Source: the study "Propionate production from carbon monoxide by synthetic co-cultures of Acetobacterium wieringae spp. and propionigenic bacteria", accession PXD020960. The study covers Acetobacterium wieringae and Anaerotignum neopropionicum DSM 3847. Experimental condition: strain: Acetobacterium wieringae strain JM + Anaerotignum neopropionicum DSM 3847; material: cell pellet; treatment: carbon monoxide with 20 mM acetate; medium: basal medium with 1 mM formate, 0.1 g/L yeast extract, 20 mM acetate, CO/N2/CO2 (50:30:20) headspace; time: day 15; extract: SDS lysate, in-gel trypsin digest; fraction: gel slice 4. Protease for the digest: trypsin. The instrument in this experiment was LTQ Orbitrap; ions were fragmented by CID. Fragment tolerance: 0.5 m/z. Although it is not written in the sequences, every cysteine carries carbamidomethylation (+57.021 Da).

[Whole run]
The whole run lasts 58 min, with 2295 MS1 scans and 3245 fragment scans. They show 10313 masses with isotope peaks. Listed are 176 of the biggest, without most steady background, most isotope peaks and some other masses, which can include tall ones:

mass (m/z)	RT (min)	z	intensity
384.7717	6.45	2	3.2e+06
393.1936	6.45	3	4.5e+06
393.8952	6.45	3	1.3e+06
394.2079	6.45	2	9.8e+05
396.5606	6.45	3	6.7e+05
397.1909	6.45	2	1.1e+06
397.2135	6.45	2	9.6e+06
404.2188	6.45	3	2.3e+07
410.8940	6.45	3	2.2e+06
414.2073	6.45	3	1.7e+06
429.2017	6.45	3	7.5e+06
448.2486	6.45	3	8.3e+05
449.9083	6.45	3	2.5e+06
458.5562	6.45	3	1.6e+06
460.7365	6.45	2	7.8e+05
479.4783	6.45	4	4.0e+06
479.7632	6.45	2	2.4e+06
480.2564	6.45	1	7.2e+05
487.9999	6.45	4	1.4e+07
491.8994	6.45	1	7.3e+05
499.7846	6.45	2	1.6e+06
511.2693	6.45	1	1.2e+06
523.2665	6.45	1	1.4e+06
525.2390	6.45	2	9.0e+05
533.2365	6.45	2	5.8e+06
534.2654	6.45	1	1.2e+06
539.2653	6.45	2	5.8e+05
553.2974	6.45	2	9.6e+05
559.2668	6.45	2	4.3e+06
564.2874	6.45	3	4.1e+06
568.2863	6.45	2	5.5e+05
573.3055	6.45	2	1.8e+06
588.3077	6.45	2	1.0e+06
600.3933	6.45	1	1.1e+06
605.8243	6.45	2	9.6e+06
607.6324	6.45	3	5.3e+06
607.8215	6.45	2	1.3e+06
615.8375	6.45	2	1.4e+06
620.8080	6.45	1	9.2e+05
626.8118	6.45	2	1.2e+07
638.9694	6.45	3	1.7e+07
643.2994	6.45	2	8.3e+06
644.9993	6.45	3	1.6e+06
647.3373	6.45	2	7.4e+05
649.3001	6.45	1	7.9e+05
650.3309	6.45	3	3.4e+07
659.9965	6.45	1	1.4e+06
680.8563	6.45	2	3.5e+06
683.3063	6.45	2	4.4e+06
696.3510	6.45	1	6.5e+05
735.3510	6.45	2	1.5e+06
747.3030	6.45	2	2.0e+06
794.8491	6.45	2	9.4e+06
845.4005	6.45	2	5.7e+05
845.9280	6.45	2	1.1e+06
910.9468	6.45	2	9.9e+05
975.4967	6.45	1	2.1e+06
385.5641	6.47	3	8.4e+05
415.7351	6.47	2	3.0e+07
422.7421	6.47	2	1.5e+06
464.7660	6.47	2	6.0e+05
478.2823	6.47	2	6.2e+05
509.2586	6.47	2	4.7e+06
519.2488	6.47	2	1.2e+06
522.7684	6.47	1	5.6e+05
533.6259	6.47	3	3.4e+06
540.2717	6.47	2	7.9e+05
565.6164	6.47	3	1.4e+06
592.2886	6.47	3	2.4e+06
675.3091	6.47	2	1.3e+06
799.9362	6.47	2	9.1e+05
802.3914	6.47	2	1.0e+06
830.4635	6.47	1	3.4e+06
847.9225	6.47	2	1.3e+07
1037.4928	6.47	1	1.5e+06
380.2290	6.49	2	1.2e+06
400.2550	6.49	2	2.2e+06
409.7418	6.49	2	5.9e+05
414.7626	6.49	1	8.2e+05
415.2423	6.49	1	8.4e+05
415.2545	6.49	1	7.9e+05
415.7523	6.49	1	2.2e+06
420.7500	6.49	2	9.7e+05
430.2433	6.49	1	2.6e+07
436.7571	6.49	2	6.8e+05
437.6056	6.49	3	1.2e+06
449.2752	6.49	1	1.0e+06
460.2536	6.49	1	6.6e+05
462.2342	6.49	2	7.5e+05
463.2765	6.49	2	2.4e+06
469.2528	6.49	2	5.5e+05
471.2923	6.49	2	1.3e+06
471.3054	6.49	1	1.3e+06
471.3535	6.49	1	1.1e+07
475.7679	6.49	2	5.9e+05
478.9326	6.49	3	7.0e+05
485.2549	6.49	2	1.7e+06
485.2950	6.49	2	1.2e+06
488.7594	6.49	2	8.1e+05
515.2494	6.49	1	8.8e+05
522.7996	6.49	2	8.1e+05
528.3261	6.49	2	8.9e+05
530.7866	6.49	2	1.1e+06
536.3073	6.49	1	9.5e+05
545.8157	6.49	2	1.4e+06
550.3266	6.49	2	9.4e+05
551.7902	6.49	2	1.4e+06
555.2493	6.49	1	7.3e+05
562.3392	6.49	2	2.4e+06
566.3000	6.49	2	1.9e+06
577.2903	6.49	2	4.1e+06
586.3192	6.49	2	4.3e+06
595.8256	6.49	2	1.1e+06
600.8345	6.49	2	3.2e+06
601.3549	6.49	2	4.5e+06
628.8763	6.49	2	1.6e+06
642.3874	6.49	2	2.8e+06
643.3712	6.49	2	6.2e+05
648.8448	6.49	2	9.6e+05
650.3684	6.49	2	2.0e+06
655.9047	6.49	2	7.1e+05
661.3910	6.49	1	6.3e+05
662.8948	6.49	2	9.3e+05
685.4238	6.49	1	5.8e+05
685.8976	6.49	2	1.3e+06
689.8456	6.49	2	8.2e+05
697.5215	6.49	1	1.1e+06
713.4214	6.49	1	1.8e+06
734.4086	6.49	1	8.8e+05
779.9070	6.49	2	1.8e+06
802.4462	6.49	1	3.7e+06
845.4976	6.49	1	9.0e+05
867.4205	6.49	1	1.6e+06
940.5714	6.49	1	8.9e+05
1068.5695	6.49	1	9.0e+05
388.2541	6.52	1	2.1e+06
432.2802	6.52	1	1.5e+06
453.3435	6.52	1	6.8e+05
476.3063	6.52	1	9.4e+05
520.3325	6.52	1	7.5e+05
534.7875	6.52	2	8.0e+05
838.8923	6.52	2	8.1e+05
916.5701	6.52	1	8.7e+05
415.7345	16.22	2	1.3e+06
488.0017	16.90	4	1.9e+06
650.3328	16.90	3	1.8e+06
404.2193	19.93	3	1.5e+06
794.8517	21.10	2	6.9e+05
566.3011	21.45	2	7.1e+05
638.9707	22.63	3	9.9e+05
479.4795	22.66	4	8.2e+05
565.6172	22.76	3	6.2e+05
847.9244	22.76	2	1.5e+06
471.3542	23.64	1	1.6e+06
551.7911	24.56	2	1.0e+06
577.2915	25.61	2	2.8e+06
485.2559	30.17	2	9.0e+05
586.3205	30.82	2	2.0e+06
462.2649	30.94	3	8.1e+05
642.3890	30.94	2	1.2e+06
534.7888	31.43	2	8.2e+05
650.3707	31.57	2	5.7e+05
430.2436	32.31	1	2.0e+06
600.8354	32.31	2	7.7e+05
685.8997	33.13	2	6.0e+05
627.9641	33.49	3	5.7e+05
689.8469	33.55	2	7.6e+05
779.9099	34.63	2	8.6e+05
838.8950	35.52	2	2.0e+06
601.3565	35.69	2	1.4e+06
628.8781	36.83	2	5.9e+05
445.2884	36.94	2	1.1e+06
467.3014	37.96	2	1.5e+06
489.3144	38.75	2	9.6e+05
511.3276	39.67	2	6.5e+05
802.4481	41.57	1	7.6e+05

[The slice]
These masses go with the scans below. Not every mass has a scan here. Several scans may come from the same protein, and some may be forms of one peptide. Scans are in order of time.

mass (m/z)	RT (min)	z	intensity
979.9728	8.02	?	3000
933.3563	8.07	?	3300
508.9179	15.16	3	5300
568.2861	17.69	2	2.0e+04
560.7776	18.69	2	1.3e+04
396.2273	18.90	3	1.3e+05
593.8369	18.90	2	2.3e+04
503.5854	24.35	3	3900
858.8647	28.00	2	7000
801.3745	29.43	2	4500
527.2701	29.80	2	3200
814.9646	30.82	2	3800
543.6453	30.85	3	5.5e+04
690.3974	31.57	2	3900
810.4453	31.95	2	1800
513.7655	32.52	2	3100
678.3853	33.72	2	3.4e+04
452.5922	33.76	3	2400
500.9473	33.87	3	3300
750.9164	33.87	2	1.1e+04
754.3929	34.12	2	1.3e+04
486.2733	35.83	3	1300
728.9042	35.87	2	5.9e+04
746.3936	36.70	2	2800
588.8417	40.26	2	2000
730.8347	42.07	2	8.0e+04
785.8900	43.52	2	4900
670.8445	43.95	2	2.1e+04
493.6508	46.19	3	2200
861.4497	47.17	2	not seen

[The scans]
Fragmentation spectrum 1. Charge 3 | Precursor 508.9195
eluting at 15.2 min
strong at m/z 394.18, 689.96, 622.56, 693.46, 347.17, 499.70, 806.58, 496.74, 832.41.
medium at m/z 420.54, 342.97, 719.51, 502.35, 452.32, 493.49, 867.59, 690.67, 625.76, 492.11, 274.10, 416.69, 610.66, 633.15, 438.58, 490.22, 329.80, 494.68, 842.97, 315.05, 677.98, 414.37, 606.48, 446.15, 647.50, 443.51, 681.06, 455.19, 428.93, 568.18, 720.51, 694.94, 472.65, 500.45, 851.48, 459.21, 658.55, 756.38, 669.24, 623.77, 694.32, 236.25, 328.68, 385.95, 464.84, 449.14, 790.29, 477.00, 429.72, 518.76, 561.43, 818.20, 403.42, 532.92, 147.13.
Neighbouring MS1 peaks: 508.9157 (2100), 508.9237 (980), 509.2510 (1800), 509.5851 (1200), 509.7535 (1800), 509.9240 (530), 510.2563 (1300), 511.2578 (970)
Top candidate: M[Oxidation]NKSELIAQM[Oxidation]AEK (near certain, 99%)
Protein: DNA-binding protein HU (hup, A0A1F2PLG7, Acetobacterium wieringae)
Assignments: y1+ +K = 147.13; y5+ = 622.56; y6+ +A = 693.46; y7+ +I = 806.58; b5+ = 606.48; b6+ +L = 719.51; b7+ +I = 832.41; b8++ +A = 452.32; b11++ +QM[Oxidation]A = 625.76; b8-H2O++ = 443.51; y3+ or y6++ = 347.17; y6+ iso1 = 694.32; b6+ iso1 = 720.51

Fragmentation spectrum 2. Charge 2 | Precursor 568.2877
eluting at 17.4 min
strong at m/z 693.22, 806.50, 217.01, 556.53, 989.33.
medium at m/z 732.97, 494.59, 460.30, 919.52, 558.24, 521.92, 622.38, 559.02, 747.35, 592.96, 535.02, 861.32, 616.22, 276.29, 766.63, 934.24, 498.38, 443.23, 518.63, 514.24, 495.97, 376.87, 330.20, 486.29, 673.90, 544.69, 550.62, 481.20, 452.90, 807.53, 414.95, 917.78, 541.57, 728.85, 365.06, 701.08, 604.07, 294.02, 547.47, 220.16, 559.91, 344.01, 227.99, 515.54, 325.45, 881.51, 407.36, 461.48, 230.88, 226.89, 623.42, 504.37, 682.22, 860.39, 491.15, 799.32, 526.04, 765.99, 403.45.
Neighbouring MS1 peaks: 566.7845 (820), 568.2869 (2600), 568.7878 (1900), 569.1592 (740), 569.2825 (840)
Against scan 1, this peptide measures about 389.18 Da lighter. Recurring here: that scan's y5+, y6+ and y7+. Shifted by that mass: scan 1's b5+ to 217.01 (b2+ here), b6+ to 330.20 (b3+ here), b7+ to 443.23 (b4+ here).
Top candidate: SELIAQM[Oxidation]AEK (near certain, 99%)
Protein: DNA-binding protein HU (hup, A0A1F2PLG7, Acetobacterium wieringae)
Assignments: y2+ +EK = 276.29; y5+ +QM[Oxidation]A = 622.38; y6+ +A = 693.22; y7+ +I = 806.50; y8+ +L = 919.52; y8++ = 460.30; b2+ +SE = 217.01; b3+ +L = 330.20; b4+ +I = 443.23; b5+ +A = 514.24; b8+ +QM[Oxidation]A = 860.39; b9+ +E = 989.33; y5+ iso1 = 623.42; y7+ iso1 = 807.53

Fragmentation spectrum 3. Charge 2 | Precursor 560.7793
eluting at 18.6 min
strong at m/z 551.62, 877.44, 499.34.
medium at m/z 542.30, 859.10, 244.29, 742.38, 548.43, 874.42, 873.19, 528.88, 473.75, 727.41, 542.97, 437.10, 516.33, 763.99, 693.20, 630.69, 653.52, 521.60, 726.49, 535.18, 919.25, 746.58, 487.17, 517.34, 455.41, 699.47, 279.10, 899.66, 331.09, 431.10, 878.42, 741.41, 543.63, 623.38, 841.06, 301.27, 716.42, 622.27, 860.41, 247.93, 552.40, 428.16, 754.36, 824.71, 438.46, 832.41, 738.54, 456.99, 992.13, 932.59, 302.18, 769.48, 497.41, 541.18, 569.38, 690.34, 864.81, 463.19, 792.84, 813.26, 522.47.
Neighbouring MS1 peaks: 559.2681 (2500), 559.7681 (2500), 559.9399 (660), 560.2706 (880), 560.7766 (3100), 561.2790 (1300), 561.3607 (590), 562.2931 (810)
Top candidate: SCM[Oxidation]QVAALPK (near certain, 99%)
Protein: Putative reactive intermediate deaminase TdcF (tdcF, A0A1F2PGG1, Acetobacterium wieringae)
Assignments: y2+ +PK = 244.29; y4+ +AL = 428.16; y5+ +A = 499.34; y7+ +QV = 726.49; b2+ +SC = 247.93; b5+ +M[Oxidation]QV = 622.27; b6+ +A = 693.20; b8+ +AL = 877.44; b8-NH3+ = 860.41; precursor-H2O++ = 551.62; b8+ iso1 = 878.42

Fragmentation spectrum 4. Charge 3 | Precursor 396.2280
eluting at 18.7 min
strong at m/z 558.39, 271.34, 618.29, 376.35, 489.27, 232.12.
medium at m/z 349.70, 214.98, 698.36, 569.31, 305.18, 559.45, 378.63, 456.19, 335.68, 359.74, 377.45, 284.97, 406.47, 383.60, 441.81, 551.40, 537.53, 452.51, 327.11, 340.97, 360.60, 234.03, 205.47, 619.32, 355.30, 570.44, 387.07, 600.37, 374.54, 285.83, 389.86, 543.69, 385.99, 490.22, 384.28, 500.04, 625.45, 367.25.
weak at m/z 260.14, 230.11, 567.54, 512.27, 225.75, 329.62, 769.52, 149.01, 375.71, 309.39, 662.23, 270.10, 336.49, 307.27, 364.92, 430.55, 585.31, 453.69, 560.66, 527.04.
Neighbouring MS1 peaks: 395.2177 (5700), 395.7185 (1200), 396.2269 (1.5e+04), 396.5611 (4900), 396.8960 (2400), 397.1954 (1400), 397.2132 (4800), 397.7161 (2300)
Top candidate: TKEPIEIAASK (near certain, 99%)
Protein: DNA-binding protein HU (hup, A0A1F2PLG7, Acetobacterium wieringae)
Assignments: y2+ +SK = 234.03; y3+ +A = 305.18; y4+ +A = 376.35; y5+ +I = 489.27; y6+ +E = 618.29; b2+ +TK = 230.11; b4+ +EP = 456.19; b5+ +I = 569.31; b6+ +E = 698.36; b6++ = 349.70; b7++ +I = 406.47; b8++ +A = 441.81; y6-H2O+ = 600.37; y4+ iso1 = 377.45; y5+ iso1 = 490.22; b5+ iso1 = 570.44; y6+ iso1 = 619.32

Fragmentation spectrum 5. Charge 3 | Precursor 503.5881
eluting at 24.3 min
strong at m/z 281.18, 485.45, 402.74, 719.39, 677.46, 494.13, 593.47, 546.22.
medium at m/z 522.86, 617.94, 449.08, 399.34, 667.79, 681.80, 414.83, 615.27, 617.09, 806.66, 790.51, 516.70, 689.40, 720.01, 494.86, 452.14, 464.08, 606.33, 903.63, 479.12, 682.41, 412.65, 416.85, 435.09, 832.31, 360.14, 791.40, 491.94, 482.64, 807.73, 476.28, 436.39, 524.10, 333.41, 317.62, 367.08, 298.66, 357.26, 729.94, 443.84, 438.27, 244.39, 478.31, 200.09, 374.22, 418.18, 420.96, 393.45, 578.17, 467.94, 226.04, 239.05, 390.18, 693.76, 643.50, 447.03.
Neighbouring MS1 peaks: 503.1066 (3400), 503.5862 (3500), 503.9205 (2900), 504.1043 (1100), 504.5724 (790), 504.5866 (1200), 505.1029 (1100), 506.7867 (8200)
Against scan 1, this peptide measures about 15.99 Da lighter. The peaks in common include that scan's b6+. Moved by the same mass: that scan's y6+ to 677.46, y7+ to 790.51.
Top candidate: M[Oxidation]NKSELIAQMAEK (near certain, 99%)
Protein: DNA-binding protein HU (hup, A0A1F2PLG7, Acetobacterium wieringae)
Assignments: y4+ = 478.31; y6+ +AQ = 677.46; y7+ +I = 790.51; b3+ +M[Oxidation]NK = 390.18; b4++ +S = 239.05; b6+ +EL = 719.39; b7++ or y11+++ = 416.85; b9++ or y9++ = 516.70; y5+ or b5+ = 606.33; b12++ or y12++ = 681.80; y8+ or b8+ = 903.63; y7+ iso1 = 791.40

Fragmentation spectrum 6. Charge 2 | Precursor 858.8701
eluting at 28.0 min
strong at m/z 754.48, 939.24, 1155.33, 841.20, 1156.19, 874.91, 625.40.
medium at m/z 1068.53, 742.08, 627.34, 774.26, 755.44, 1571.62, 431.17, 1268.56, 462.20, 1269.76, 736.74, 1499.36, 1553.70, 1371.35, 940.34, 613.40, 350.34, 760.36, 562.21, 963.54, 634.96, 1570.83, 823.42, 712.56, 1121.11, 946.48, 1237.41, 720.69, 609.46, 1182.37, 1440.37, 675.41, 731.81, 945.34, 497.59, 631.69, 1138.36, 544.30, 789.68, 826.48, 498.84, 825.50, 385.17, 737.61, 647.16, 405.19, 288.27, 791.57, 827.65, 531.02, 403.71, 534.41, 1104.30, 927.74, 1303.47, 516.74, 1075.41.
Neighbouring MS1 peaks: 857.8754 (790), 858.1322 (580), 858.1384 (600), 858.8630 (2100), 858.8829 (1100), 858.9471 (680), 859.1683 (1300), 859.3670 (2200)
Top candidate: EFGDLSENAEYDEAK (near certain, 99%)
Protein: Transcription elongation factor GreA (greA, A0ABY6HEV8, Acetobacterium wieringae)
Assignments: y4+ = 462.20; y5+ +Y = 625.40; y6+ +E = 754.48; y7+ +A = 825.50; y8+ +N = 939.24; y9+ +E = 1068.53; y10+ +S = 1155.33; y11+ +L = 1268.56; y11++ = 634.96; y13++ +GD = 720.69; b5+ = 562.21; b9+ = 963.54; b13+ = 1499.36; y10-NH3+ = 1138.36; b4-H2O+ = 431.17; b5-H2O+ = 544.30; b7-H2O+ = 760.36; b9-H2O+ = 945.34; b9-NH3+ = 946.48; b10-NH3+ = 1075.41; b11-H2O+ = 1237.41; b14-NH3+ = 1553.70; a5+ = 534.41; b14+ or y14-NH3+ = 1570.83; y6+ iso1 = 755.44; y8+ iso1 = 940.34; y10+ iso1 = 1156.19; y11+ iso1 = 1269.76

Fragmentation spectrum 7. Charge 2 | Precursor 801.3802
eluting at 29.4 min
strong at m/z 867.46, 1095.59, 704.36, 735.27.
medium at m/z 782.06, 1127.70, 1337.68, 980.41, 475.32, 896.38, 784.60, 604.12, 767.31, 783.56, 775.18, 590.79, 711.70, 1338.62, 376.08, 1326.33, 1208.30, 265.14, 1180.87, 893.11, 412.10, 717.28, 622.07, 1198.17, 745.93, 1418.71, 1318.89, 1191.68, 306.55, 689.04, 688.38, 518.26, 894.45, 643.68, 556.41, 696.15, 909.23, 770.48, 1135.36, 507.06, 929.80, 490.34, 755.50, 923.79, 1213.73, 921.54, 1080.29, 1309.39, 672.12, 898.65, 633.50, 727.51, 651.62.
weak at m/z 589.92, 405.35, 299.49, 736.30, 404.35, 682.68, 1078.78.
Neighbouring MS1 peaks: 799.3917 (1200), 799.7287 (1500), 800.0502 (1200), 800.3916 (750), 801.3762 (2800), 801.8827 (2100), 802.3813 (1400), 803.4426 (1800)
Top candidate: YTEIDIYNDAQTR (near certain, 99%)
Protein: Glutaredoxin (grxC, A0A5D0WV69, Acetobacterium wieringae)
Assignments: y3+ +QTR = 404.35; y4+ +A = 475.32; y6+ +ND = 704.36; y7+ +Y = 867.46; y8+ +I = 980.41; y9+ +D = 1095.59; y11+ +EI = 1337.68; b2+ +YT = 265.14; b5+ +EID = 622.07; b6+ +I = 735.27; b7+ +Y = 898.65; b9+ +ND = 1127.70; y10-NH3+ = 1191.68; b3-H2O+ = 376.08; b5-H2O+ = 604.12; b6-H2O+ = 717.28; b6+ iso1 = 736.30; y11+ iso1 = 1338.62

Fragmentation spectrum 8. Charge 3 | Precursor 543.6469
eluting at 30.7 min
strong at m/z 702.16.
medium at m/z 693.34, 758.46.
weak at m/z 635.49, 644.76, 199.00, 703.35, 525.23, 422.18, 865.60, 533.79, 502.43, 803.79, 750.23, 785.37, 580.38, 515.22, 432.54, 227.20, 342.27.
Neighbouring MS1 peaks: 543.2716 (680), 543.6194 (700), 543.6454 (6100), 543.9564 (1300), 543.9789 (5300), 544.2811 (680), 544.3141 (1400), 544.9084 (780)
Top candidate: LIDQSAAQIIETAKK (very likely, 90%)
Protein: Small ribosomal subunit protein uS10 (rpsJ, A0A136WCR7, Anaerotignum neopropionicum)
Assignments: y12++ = 644.76; y13++ +D = 702.16; y14++ +I = 758.46; y12-H2O++ = 635.49; a2+ = 199.00

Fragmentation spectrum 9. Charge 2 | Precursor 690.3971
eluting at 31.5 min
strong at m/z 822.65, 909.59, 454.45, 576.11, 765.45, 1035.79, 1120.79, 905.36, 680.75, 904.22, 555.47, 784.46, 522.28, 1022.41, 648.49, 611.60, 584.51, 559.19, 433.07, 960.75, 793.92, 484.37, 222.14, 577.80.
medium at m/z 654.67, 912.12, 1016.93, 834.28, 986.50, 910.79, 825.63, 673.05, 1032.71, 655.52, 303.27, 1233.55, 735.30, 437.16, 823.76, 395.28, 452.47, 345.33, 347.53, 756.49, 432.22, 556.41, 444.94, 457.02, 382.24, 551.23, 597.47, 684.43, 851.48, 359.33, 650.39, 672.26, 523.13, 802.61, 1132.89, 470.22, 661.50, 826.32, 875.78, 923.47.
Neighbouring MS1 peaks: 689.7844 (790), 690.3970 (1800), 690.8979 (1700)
Top candidate: TGAQISGPIPLPTK (near certain, 99%)
Protein: Small ribosomal subunit protein uS10 (rpsJ, A0A136WCR7, Anaerotignum neopropionicum)
Assignments: y3+ +PTK = 345.33; y5+ +PL = 555.47; y7+ +PI = 765.45; y8+ +G = 822.65; y9+ +S = 909.59; y10+ +I = 1022.41; y11++ +Q = 576.11; y12++ +A = 611.60; b9+ = 825.63; b11+ +PL = 1035.79; b7-H2O+ = 597.47; b12+ or y11-H2O+ = 1132.89; y8+ iso1 = 823.76; y9+ iso1 = 910.79

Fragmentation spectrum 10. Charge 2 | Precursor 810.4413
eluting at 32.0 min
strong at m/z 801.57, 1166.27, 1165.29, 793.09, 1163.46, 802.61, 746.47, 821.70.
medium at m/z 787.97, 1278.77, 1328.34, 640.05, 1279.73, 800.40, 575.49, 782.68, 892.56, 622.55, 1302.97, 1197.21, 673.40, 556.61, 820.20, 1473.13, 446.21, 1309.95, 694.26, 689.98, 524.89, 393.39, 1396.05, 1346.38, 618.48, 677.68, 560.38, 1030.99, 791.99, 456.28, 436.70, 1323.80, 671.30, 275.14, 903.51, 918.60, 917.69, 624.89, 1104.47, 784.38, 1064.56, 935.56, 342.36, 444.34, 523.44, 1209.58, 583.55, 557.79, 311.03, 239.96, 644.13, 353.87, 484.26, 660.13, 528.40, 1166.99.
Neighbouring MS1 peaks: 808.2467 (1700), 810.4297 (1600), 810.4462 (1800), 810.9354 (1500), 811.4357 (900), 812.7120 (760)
Top candidate: ELVITEDGFNNIKK (very likely, 90%)
Protein: Transcription elongation factor GreA (greA, A0ABY6HEV8, Acetobacterium wieringae)
Assignments: y2+ +KK = 275.14; y8+ = 935.56; y9+ +E = 1064.56; y10+ +T = 1165.29; y10++ = 583.55; y11+ +I = 1278.77; y11++ = 640.05; b3+ +ELV = 342.36; b7+ = 800.40; y4-H2O+ = 484.26; a5+ = 528.40; precursor-H2O++ = 801.57; y11+ iso1 = 1279.73

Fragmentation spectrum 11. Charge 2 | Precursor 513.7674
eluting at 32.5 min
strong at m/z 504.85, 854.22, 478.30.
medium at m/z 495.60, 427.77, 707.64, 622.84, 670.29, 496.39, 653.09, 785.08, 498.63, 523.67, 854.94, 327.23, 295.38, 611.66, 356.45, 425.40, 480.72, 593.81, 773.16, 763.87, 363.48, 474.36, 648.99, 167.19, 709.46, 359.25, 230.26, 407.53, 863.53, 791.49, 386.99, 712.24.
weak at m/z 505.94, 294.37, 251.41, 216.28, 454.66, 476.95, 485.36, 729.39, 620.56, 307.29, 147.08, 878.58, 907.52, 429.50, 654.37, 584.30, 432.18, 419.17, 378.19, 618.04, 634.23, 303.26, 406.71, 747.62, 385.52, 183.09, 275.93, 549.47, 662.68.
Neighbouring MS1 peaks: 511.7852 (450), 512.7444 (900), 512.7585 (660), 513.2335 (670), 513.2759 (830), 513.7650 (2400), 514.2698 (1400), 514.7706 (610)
Top candidate: ATFNDFIAK (toss-up, 60%)
Protein: Uncharacterized protein (ACWI_17370, A0A1F2PII8, Acetobacterium wieringae), if the peptide is right
Assignments: y1+ +K = 147.08; y4+ +FIA = 478.30; y6+ +ND = 707.64; y7+ +F = 854.22; y7++ = 427.77; b5+ = 549.47; b7-H2O+ = 791.49; b8-NH3+ = 863.53; precursor-H2O++ = 504.85

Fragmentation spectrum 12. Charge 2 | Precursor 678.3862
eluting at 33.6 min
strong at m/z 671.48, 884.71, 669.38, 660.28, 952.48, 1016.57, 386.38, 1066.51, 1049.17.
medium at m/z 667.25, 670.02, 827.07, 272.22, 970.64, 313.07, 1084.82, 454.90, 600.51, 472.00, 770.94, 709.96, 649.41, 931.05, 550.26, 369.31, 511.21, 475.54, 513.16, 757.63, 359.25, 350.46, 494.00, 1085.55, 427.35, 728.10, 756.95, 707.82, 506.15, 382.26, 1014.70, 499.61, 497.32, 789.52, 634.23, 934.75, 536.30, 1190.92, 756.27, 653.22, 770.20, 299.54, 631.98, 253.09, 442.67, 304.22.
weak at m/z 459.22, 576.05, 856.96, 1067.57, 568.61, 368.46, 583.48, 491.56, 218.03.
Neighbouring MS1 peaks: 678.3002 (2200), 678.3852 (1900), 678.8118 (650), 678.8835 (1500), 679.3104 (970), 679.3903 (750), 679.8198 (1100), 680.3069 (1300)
Top candidate: SGTLLGGVATINPR (near certain, 99%)
Protein: ATP synthase epsilon chain (atpC_2, A0A1F2PFL9, Acetobacterium wieringae)
Assignments: y2+ +PR = 272.22; y3+ +N = 386.38; y5+ +TI = 600.51; y6+ +A = 671.48; y9+ +GGV = 884.71; b4+ = 359.25; b11+ = 970.64; b12+ +N = 1084.82; y3-H2O+ = 368.46; y3-NH3+ = 369.31; y5-NH3+ = 583.48; b6-H2O+ = 511.21; b7-H2O+ = 568.61; precursor-H2O++ = 669.38

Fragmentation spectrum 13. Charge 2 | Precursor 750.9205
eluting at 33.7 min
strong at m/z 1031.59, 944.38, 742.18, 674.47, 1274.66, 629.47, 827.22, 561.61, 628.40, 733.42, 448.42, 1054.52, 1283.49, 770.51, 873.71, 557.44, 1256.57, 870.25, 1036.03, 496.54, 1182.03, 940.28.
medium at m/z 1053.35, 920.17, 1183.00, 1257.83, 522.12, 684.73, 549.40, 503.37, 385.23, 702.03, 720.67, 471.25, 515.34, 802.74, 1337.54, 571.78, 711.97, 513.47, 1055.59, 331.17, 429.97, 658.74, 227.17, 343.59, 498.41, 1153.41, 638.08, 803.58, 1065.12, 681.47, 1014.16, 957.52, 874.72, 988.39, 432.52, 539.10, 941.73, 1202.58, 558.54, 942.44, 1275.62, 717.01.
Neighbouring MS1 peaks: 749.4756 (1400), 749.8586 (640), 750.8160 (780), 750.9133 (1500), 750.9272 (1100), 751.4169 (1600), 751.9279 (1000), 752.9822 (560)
Top candidate: LIDQSAAQIIETAK (near certain, 99%)
Protein: Small ribosomal subunit protein uS10 (rpsJ, A0A136WCR7, Anaerotignum neopropionicum)
Assignments: y4+ = 448.42; y5+ +I = 561.61; y6+ +I = 674.47; y7+ +Q = 802.74; y8+ +A = 873.71; y9+ +A = 944.38; y10+ +S = 1031.59; y12+ +DQ = 1274.66; y12++ = 638.08; b2+ +LI = 227.17; b5+ +DQS = 557.44; b6+ +A = 628.40; b8+ +AQ = 827.22; b12+ = 1283.49; b7-H2O+ = 681.47; precursor-H2O++ = 742.18; b5+ iso1 = 558.54; y8+ iso1 = 874.72; y12+ iso1 = 1275.62

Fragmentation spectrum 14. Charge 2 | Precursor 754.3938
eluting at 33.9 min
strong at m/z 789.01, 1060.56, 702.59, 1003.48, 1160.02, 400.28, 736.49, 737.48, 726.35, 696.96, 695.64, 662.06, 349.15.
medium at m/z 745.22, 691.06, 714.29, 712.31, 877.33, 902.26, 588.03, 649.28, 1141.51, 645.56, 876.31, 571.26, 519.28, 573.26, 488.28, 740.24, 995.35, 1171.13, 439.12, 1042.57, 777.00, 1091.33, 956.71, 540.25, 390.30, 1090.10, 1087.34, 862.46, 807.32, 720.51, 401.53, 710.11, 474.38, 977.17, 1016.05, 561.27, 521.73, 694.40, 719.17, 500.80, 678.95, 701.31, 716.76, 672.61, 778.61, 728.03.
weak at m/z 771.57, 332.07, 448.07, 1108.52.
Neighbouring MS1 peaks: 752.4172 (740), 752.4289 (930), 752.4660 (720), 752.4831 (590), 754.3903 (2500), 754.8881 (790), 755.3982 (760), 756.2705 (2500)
Top candidate: GQYVGTISEGDLLR (near certain, 99%)
Protein: CBS domain protein (ACWI_06080, A0A1F2PKD6, Acetobacterium wieringae)
Assignments: y5+ = 573.26; y6+ +E = 702.59; y8+ +IS = 902.26; y9+ +T = 1003.48; y10+ +G = 1060.56; y12++ +YV = 662.06; y13++ +Q = 726.35; b3+ +GQY = 349.15; b4+ +V = 448.07; b7+ +GTI = 719.17; y7-H2O+ = 771.57; y10-H2O+ = 1042.57; b3-NH3+ = 332.07; b5-NH3+ = 488.28; b7-H2O+ = 701.31; precursor-H2O++ = 745.22

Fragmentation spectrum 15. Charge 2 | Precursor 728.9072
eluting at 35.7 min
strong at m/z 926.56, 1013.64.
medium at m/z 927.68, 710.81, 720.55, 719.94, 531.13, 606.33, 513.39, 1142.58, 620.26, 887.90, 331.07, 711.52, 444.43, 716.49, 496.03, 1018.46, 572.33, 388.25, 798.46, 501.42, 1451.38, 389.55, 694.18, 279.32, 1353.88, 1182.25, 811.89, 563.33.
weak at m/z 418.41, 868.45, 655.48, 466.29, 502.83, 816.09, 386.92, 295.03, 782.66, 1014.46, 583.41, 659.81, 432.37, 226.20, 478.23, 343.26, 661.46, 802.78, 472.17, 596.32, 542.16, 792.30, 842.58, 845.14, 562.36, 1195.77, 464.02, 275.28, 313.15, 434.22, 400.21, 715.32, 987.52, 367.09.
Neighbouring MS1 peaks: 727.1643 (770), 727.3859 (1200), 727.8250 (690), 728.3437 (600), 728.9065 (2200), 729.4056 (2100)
Top candidate: ISNESPIGSALLGAK (near certain, 99%)
Protein: Transcription elongation factor GreA (greA, A0ABY6HEV8, Acetobacterium wieringae)
Assignments: y3+ +GAK = 275.28; y4+ +L = 388.25; y5+ +L = 501.42; y6+ +A = 572.33; y8+ +GS = 716.49; y10+ +PI = 926.56; y10++ = 464.02; y11+ +S = 1013.64; y12+ +E = 1142.58; b4+ = 444.43; b5+ +S = 531.13; b8+ +PIG = 798.46; b5-H2O+ = 513.39; b9-NH3+ = 868.45; precursor-H2O++ = 719.94; y10+ iso1 = 927.68; y11+ iso1 = 1014.46

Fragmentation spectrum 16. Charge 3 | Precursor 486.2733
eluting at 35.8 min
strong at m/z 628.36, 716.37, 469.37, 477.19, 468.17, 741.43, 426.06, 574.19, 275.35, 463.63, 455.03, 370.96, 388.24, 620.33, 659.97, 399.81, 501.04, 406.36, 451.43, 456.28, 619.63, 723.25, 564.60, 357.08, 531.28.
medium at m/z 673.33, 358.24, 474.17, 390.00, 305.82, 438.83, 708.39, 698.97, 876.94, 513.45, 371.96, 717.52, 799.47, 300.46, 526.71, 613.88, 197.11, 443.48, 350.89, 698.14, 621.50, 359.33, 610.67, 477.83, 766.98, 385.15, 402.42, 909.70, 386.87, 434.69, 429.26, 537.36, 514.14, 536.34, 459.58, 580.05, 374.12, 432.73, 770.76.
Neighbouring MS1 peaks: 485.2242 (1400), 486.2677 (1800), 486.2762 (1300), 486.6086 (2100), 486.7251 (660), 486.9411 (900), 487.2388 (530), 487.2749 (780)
Same neutral mass as scan 15, in a different charge state and at about the same time. The peaks in common include that scan's b5+, y3+, y4+, y8+ and y10++.
Top candidate: ISNESPIGSALLGAK (very likely, 90%)
Protein: Transcription elongation factor GreA (greA, A0ABY6HEV8, Acetobacterium wieringae)
Assignments: y3+ +GAK = 275.35; y4+ +L = 388.24; y8+ = 716.37; y10++ +PI = 463.63; b5+ = 531.28; b6+ +P = 628.36; b7+ +I = 741.43; b8++ +G = 399.81; b9++ +S = 443.48; b13++ = 620.33; y8+ iso1 = 717.52

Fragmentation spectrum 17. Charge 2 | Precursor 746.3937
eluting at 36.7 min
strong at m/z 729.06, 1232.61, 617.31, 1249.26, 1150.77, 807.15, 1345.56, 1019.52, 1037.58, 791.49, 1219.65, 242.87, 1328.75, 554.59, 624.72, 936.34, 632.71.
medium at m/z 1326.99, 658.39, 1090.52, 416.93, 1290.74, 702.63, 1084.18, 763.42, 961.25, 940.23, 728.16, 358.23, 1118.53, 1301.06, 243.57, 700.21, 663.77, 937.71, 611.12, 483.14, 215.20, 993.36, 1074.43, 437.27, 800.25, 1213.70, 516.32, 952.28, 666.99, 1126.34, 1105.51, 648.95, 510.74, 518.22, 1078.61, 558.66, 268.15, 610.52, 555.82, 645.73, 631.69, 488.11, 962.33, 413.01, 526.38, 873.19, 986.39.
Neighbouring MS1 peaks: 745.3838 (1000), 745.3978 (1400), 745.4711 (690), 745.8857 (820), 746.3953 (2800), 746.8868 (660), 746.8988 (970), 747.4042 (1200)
Relative to scan 10, the neutral mass is about 128.10 Da lighter. The peaks in common include that scan's b7+. Shifted by that mass: scan 10's y8+ to 807.15 (y7+ here), y9+ to 936.34 (y8+ here), y10+ to 1037.58 (y9+ here), y11+ to 1150.77 (y10+ here).
Top candidate: ELVITEDGFNNIK (near certain, 99%)
Protein: Transcription elongation factor GreA (greA, A0ABY6HEV8, Acetobacterium wieringae)
Assignments: y4+ = 488.11; y7+ +DGF = 807.15; y8+ +E = 936.34; y9+ +T = 1037.58; y10+ +I = 1150.77; y11+ +V = 1249.26; b2+ +EL = 242.87; b7+ = 800.25; b10+ +GFN = 1118.53; b11+ +N = 1232.61; b12+ +I = 1345.56; y5-H2O+ = 617.31; b4-H2O+ = 437.27; b9-H2O+ = 986.39; a2+ = 215.20

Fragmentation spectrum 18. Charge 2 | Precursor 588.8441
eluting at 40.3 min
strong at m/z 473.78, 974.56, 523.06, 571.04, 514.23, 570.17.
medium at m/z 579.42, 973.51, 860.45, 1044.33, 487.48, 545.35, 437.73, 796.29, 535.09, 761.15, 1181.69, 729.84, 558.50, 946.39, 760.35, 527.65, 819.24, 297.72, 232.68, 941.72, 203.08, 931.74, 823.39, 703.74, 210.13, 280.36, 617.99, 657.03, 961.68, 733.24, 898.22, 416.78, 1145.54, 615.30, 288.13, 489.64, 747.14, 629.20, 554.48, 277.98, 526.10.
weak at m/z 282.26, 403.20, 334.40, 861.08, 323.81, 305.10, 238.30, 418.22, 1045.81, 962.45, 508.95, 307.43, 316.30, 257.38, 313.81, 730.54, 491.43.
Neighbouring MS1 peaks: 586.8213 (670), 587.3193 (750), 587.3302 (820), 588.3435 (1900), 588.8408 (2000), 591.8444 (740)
Top candidate: unidentified

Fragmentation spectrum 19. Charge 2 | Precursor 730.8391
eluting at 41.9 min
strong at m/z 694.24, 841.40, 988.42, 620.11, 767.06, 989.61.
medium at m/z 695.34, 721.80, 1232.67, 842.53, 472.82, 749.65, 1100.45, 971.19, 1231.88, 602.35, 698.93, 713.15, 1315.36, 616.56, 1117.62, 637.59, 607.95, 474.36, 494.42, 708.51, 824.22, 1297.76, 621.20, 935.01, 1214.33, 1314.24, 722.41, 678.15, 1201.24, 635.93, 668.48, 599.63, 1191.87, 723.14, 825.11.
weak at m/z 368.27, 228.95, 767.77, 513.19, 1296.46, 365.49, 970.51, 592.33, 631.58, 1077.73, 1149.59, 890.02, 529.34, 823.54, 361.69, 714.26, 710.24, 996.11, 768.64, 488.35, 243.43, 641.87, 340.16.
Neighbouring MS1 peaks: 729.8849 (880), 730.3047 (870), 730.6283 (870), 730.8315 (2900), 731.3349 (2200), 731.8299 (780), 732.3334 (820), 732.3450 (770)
Top candidate: DIDEFFGM[Oxidation]ETLK (near certain, 99%)
Protein: Small ribosomal subunit protein uS9 (rpsI, A0A1F2PM79, Acetobacterium wieringae)
Assignments: y6+ = 694.24; y7+ +F = 841.40; y8+ +F = 988.42; y9+ +E = 1117.62; y10+ +D = 1232.67; b2+ +DI = 228.95; b5+ +DEF = 620.11; b6+ +F = 767.06; b7+ +G = 824.22; b8+ +M[Oxidation] = 971.19; b9+ +E = 1100.45; b10+ +T = 1201.24; y8-H2O+ = 970.51; y10-H2O++ = 607.95; b5-H2O+ = 602.35; b11-H2O+ = 1296.46; a5+ = 592.33; precursor-H2O++ = 721.80; b5+ iso1 = 621.20; y6+ iso1 = 695.34; b7+ iso1 = 825.11; y7+ iso1 = 842.53; y8+ iso1 = 989.61

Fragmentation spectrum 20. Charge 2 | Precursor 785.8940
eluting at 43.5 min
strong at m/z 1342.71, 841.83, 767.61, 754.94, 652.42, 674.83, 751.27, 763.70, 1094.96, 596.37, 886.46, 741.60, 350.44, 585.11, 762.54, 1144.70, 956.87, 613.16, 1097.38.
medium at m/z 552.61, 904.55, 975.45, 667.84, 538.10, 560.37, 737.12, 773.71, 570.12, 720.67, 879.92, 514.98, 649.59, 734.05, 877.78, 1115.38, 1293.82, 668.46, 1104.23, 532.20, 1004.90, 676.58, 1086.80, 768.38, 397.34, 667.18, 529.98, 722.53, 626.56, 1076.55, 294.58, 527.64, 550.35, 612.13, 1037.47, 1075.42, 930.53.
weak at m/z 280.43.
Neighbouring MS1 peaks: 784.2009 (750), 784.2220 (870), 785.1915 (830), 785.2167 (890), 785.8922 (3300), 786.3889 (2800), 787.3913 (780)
Top candidate: GTEGEFAVLAEHTPL (near certain, 99%)
Protein: ATP synthase epsilon chain (atpC_2, A0A1F2PFL9, Acetobacterium wieringae)
Assignments: y5+ = 596.37; y6+ +A = 667.18; y10+ = 1097.38; b9+ = 904.55; b10+ +A = 975.45; b13+ +EHT = 1342.71; b14++ +P = 720.67; b9-H2O+ = 886.46; a11+ = 1076.55

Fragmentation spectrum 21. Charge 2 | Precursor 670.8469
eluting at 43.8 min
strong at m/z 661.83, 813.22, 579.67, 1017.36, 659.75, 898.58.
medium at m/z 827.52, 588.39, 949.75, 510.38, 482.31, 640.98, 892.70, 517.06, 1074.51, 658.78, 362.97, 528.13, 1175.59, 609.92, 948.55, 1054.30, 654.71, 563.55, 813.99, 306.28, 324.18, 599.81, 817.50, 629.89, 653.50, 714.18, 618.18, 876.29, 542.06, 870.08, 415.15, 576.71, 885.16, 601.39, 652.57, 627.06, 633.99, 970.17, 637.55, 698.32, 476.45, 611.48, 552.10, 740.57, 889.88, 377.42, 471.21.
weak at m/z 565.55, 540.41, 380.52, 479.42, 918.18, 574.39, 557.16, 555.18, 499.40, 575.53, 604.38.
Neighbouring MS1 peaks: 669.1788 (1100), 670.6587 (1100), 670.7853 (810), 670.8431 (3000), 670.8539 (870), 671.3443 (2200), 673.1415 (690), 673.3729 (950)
Top candidate: NGDKVSLVGFGTF (near certain, 99%)
Protein: DNA-binding protein HU (hup, A0A1F2PLG7, Acetobacterium wieringae)
Assignments: y3+ +GTF = 324.18; y4+ +F = 471.21; y5+ +G = 528.13; y6+ +V = 627.06; y8+ +SL = 827.52; y10+ +KV = 1054.30; b4+ = 415.15; b6+ +VS = 601.39; b7+ +L = 714.18; b8+ +V = 813.22; b10+ +GF = 1017.36; b11+ +G = 1074.51; b12+ +T = 1175.59; b12++ = 588.39; precursor-H2O++ = 661.83

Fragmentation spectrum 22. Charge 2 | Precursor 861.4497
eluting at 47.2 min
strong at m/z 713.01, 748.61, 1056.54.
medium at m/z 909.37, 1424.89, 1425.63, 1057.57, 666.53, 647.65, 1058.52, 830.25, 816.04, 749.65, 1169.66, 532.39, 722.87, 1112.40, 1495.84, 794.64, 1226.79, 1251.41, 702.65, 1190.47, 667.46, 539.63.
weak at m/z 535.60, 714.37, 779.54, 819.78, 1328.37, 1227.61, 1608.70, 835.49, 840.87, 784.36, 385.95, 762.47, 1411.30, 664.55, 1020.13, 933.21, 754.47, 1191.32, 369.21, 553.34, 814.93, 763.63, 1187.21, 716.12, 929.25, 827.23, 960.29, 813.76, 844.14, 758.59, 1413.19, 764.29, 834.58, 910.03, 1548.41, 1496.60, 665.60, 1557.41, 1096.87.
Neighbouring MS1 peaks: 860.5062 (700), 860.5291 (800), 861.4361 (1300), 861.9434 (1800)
Top candidate: IIAPTGIFFDDDIER (very likely, 90%)
Protein: ATP synthase epsilon chain (atpC_2, A0A1F2PFL9, Acetobacterium wieringae)
Assignments: y4+ = 532.39; y5+ +D = 647.65; y6+ +D = 762.47; y7+ +F = 909.37; y8+ +F = 1056.54; y9+ +I = 1169.66; y10+ +G = 1226.79; y11++ +T = 664.55; y12+ +P = 1424.89; y12++ = 713.01; y13+ +A = 1495.84; y13++ = 748.61; b6+ = 553.34; b7+ +I = 666.53; b8+ +F = 813.76; b6-H2O+ = 535.60; b7+ iso1 = 667.46; y8+ iso1 = 1057.57; y10+ iso1 = 1227.61

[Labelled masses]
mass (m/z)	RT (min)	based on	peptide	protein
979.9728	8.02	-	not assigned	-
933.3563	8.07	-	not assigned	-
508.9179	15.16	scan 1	M[Oxidation]NKSELIAQM[Oxidation]AEK	hup
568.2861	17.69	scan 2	SELIAQM[Oxidation]AEK	hup
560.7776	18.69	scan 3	SCM[Oxidation]QVAALPK	tdcF
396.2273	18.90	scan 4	TKEPIEIAASK	hup
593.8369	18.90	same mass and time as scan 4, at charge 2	TKEPIEIAASK	hup
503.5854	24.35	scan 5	M[Oxidation]NKSELIAQMAEK	hup
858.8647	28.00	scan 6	EFGDLSENAEYDEAK	greA
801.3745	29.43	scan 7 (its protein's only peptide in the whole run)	YTEIDIYNDAQTR	grxC (rests on one peptide)
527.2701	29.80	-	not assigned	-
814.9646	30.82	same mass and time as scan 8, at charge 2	LIDQSAAQIIETAKK	rpsJ
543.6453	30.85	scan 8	LIDQSAAQIIETAKK	rpsJ
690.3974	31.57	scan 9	TGAQISGPIPLPTK	rpsJ
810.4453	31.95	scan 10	ELVITEDGFNNIKK	greA
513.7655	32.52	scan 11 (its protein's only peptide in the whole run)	ATFNDFIAK (uncertain)	Uncharacterized protein (A0A1F2PII8), if the peptide is right (rests on one peptide)
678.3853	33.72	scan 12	SGTLLGGVATINPR	ATP synthase epsilon chain (A0A1F2PFL9)
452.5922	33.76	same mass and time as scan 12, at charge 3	SGTLLGGVATINPR	ATP synthase epsilon chain (A0A1F2PFL9)
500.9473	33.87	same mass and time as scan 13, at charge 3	LIDQSAAQIIETAK	rpsJ
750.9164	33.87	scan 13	LIDQSAAQIIETAK	rpsJ
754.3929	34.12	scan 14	GQYVGTISEGDLLR	CBS domain protein (A0A1F2PKD6)
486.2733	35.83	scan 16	ISNESPIGSALLGAK	greA
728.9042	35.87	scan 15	ISNESPIGSALLGAK	greA
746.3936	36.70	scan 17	ELVITEDGFNNIK	greA
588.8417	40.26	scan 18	not assigned	-
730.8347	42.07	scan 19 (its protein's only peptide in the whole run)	DIDEFFGM[Oxidation]ETLK	rpsI (rests on one peptide)
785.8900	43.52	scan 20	GTEGEFAVLAEHTPL	ATP synthase epsilon chain (A0A1F2PFL9)
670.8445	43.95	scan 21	NGDKVSLVGFGTF	hup
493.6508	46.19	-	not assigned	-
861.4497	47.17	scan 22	IIAPTGIFFDDDIER	ATP synthase epsilon chain (A0A1F2PFL9)

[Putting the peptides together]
- Scans 1, 2, 4, 5 and 21: 4 peptides of DNA-binding protein HU (hup, A0A1F2PLG7, Acetobacterium wieringae). These scans cover residues 1-13, 38-50 and 65-75 of its 91 residues.
- Scans 6, 10, 15, 16 and 17: 4 peptides of Transcription elongation factor GreA (greA, A0ABY6HEV8, Acetobacterium wieringae). These scans cover residues 7-20, 42-56 and 123-137 of its 160 residues.
- Scans 8, 9 and 13: 3 peptides of Small ribosomal subunit protein uS10 (rpsJ, A0A136WCR7, Anaerotignum neopropionicum). These scans cover residues 17-45 of its 104 residues.
- Scans 12, 20 and 22: 3 peptides of ATP synthase epsilon chain (atpC_2, A0A1F2PFL9, Acetobacterium wieringae). These scans cover residues 9-23, 28-42 and 62-75 of its 133 residues.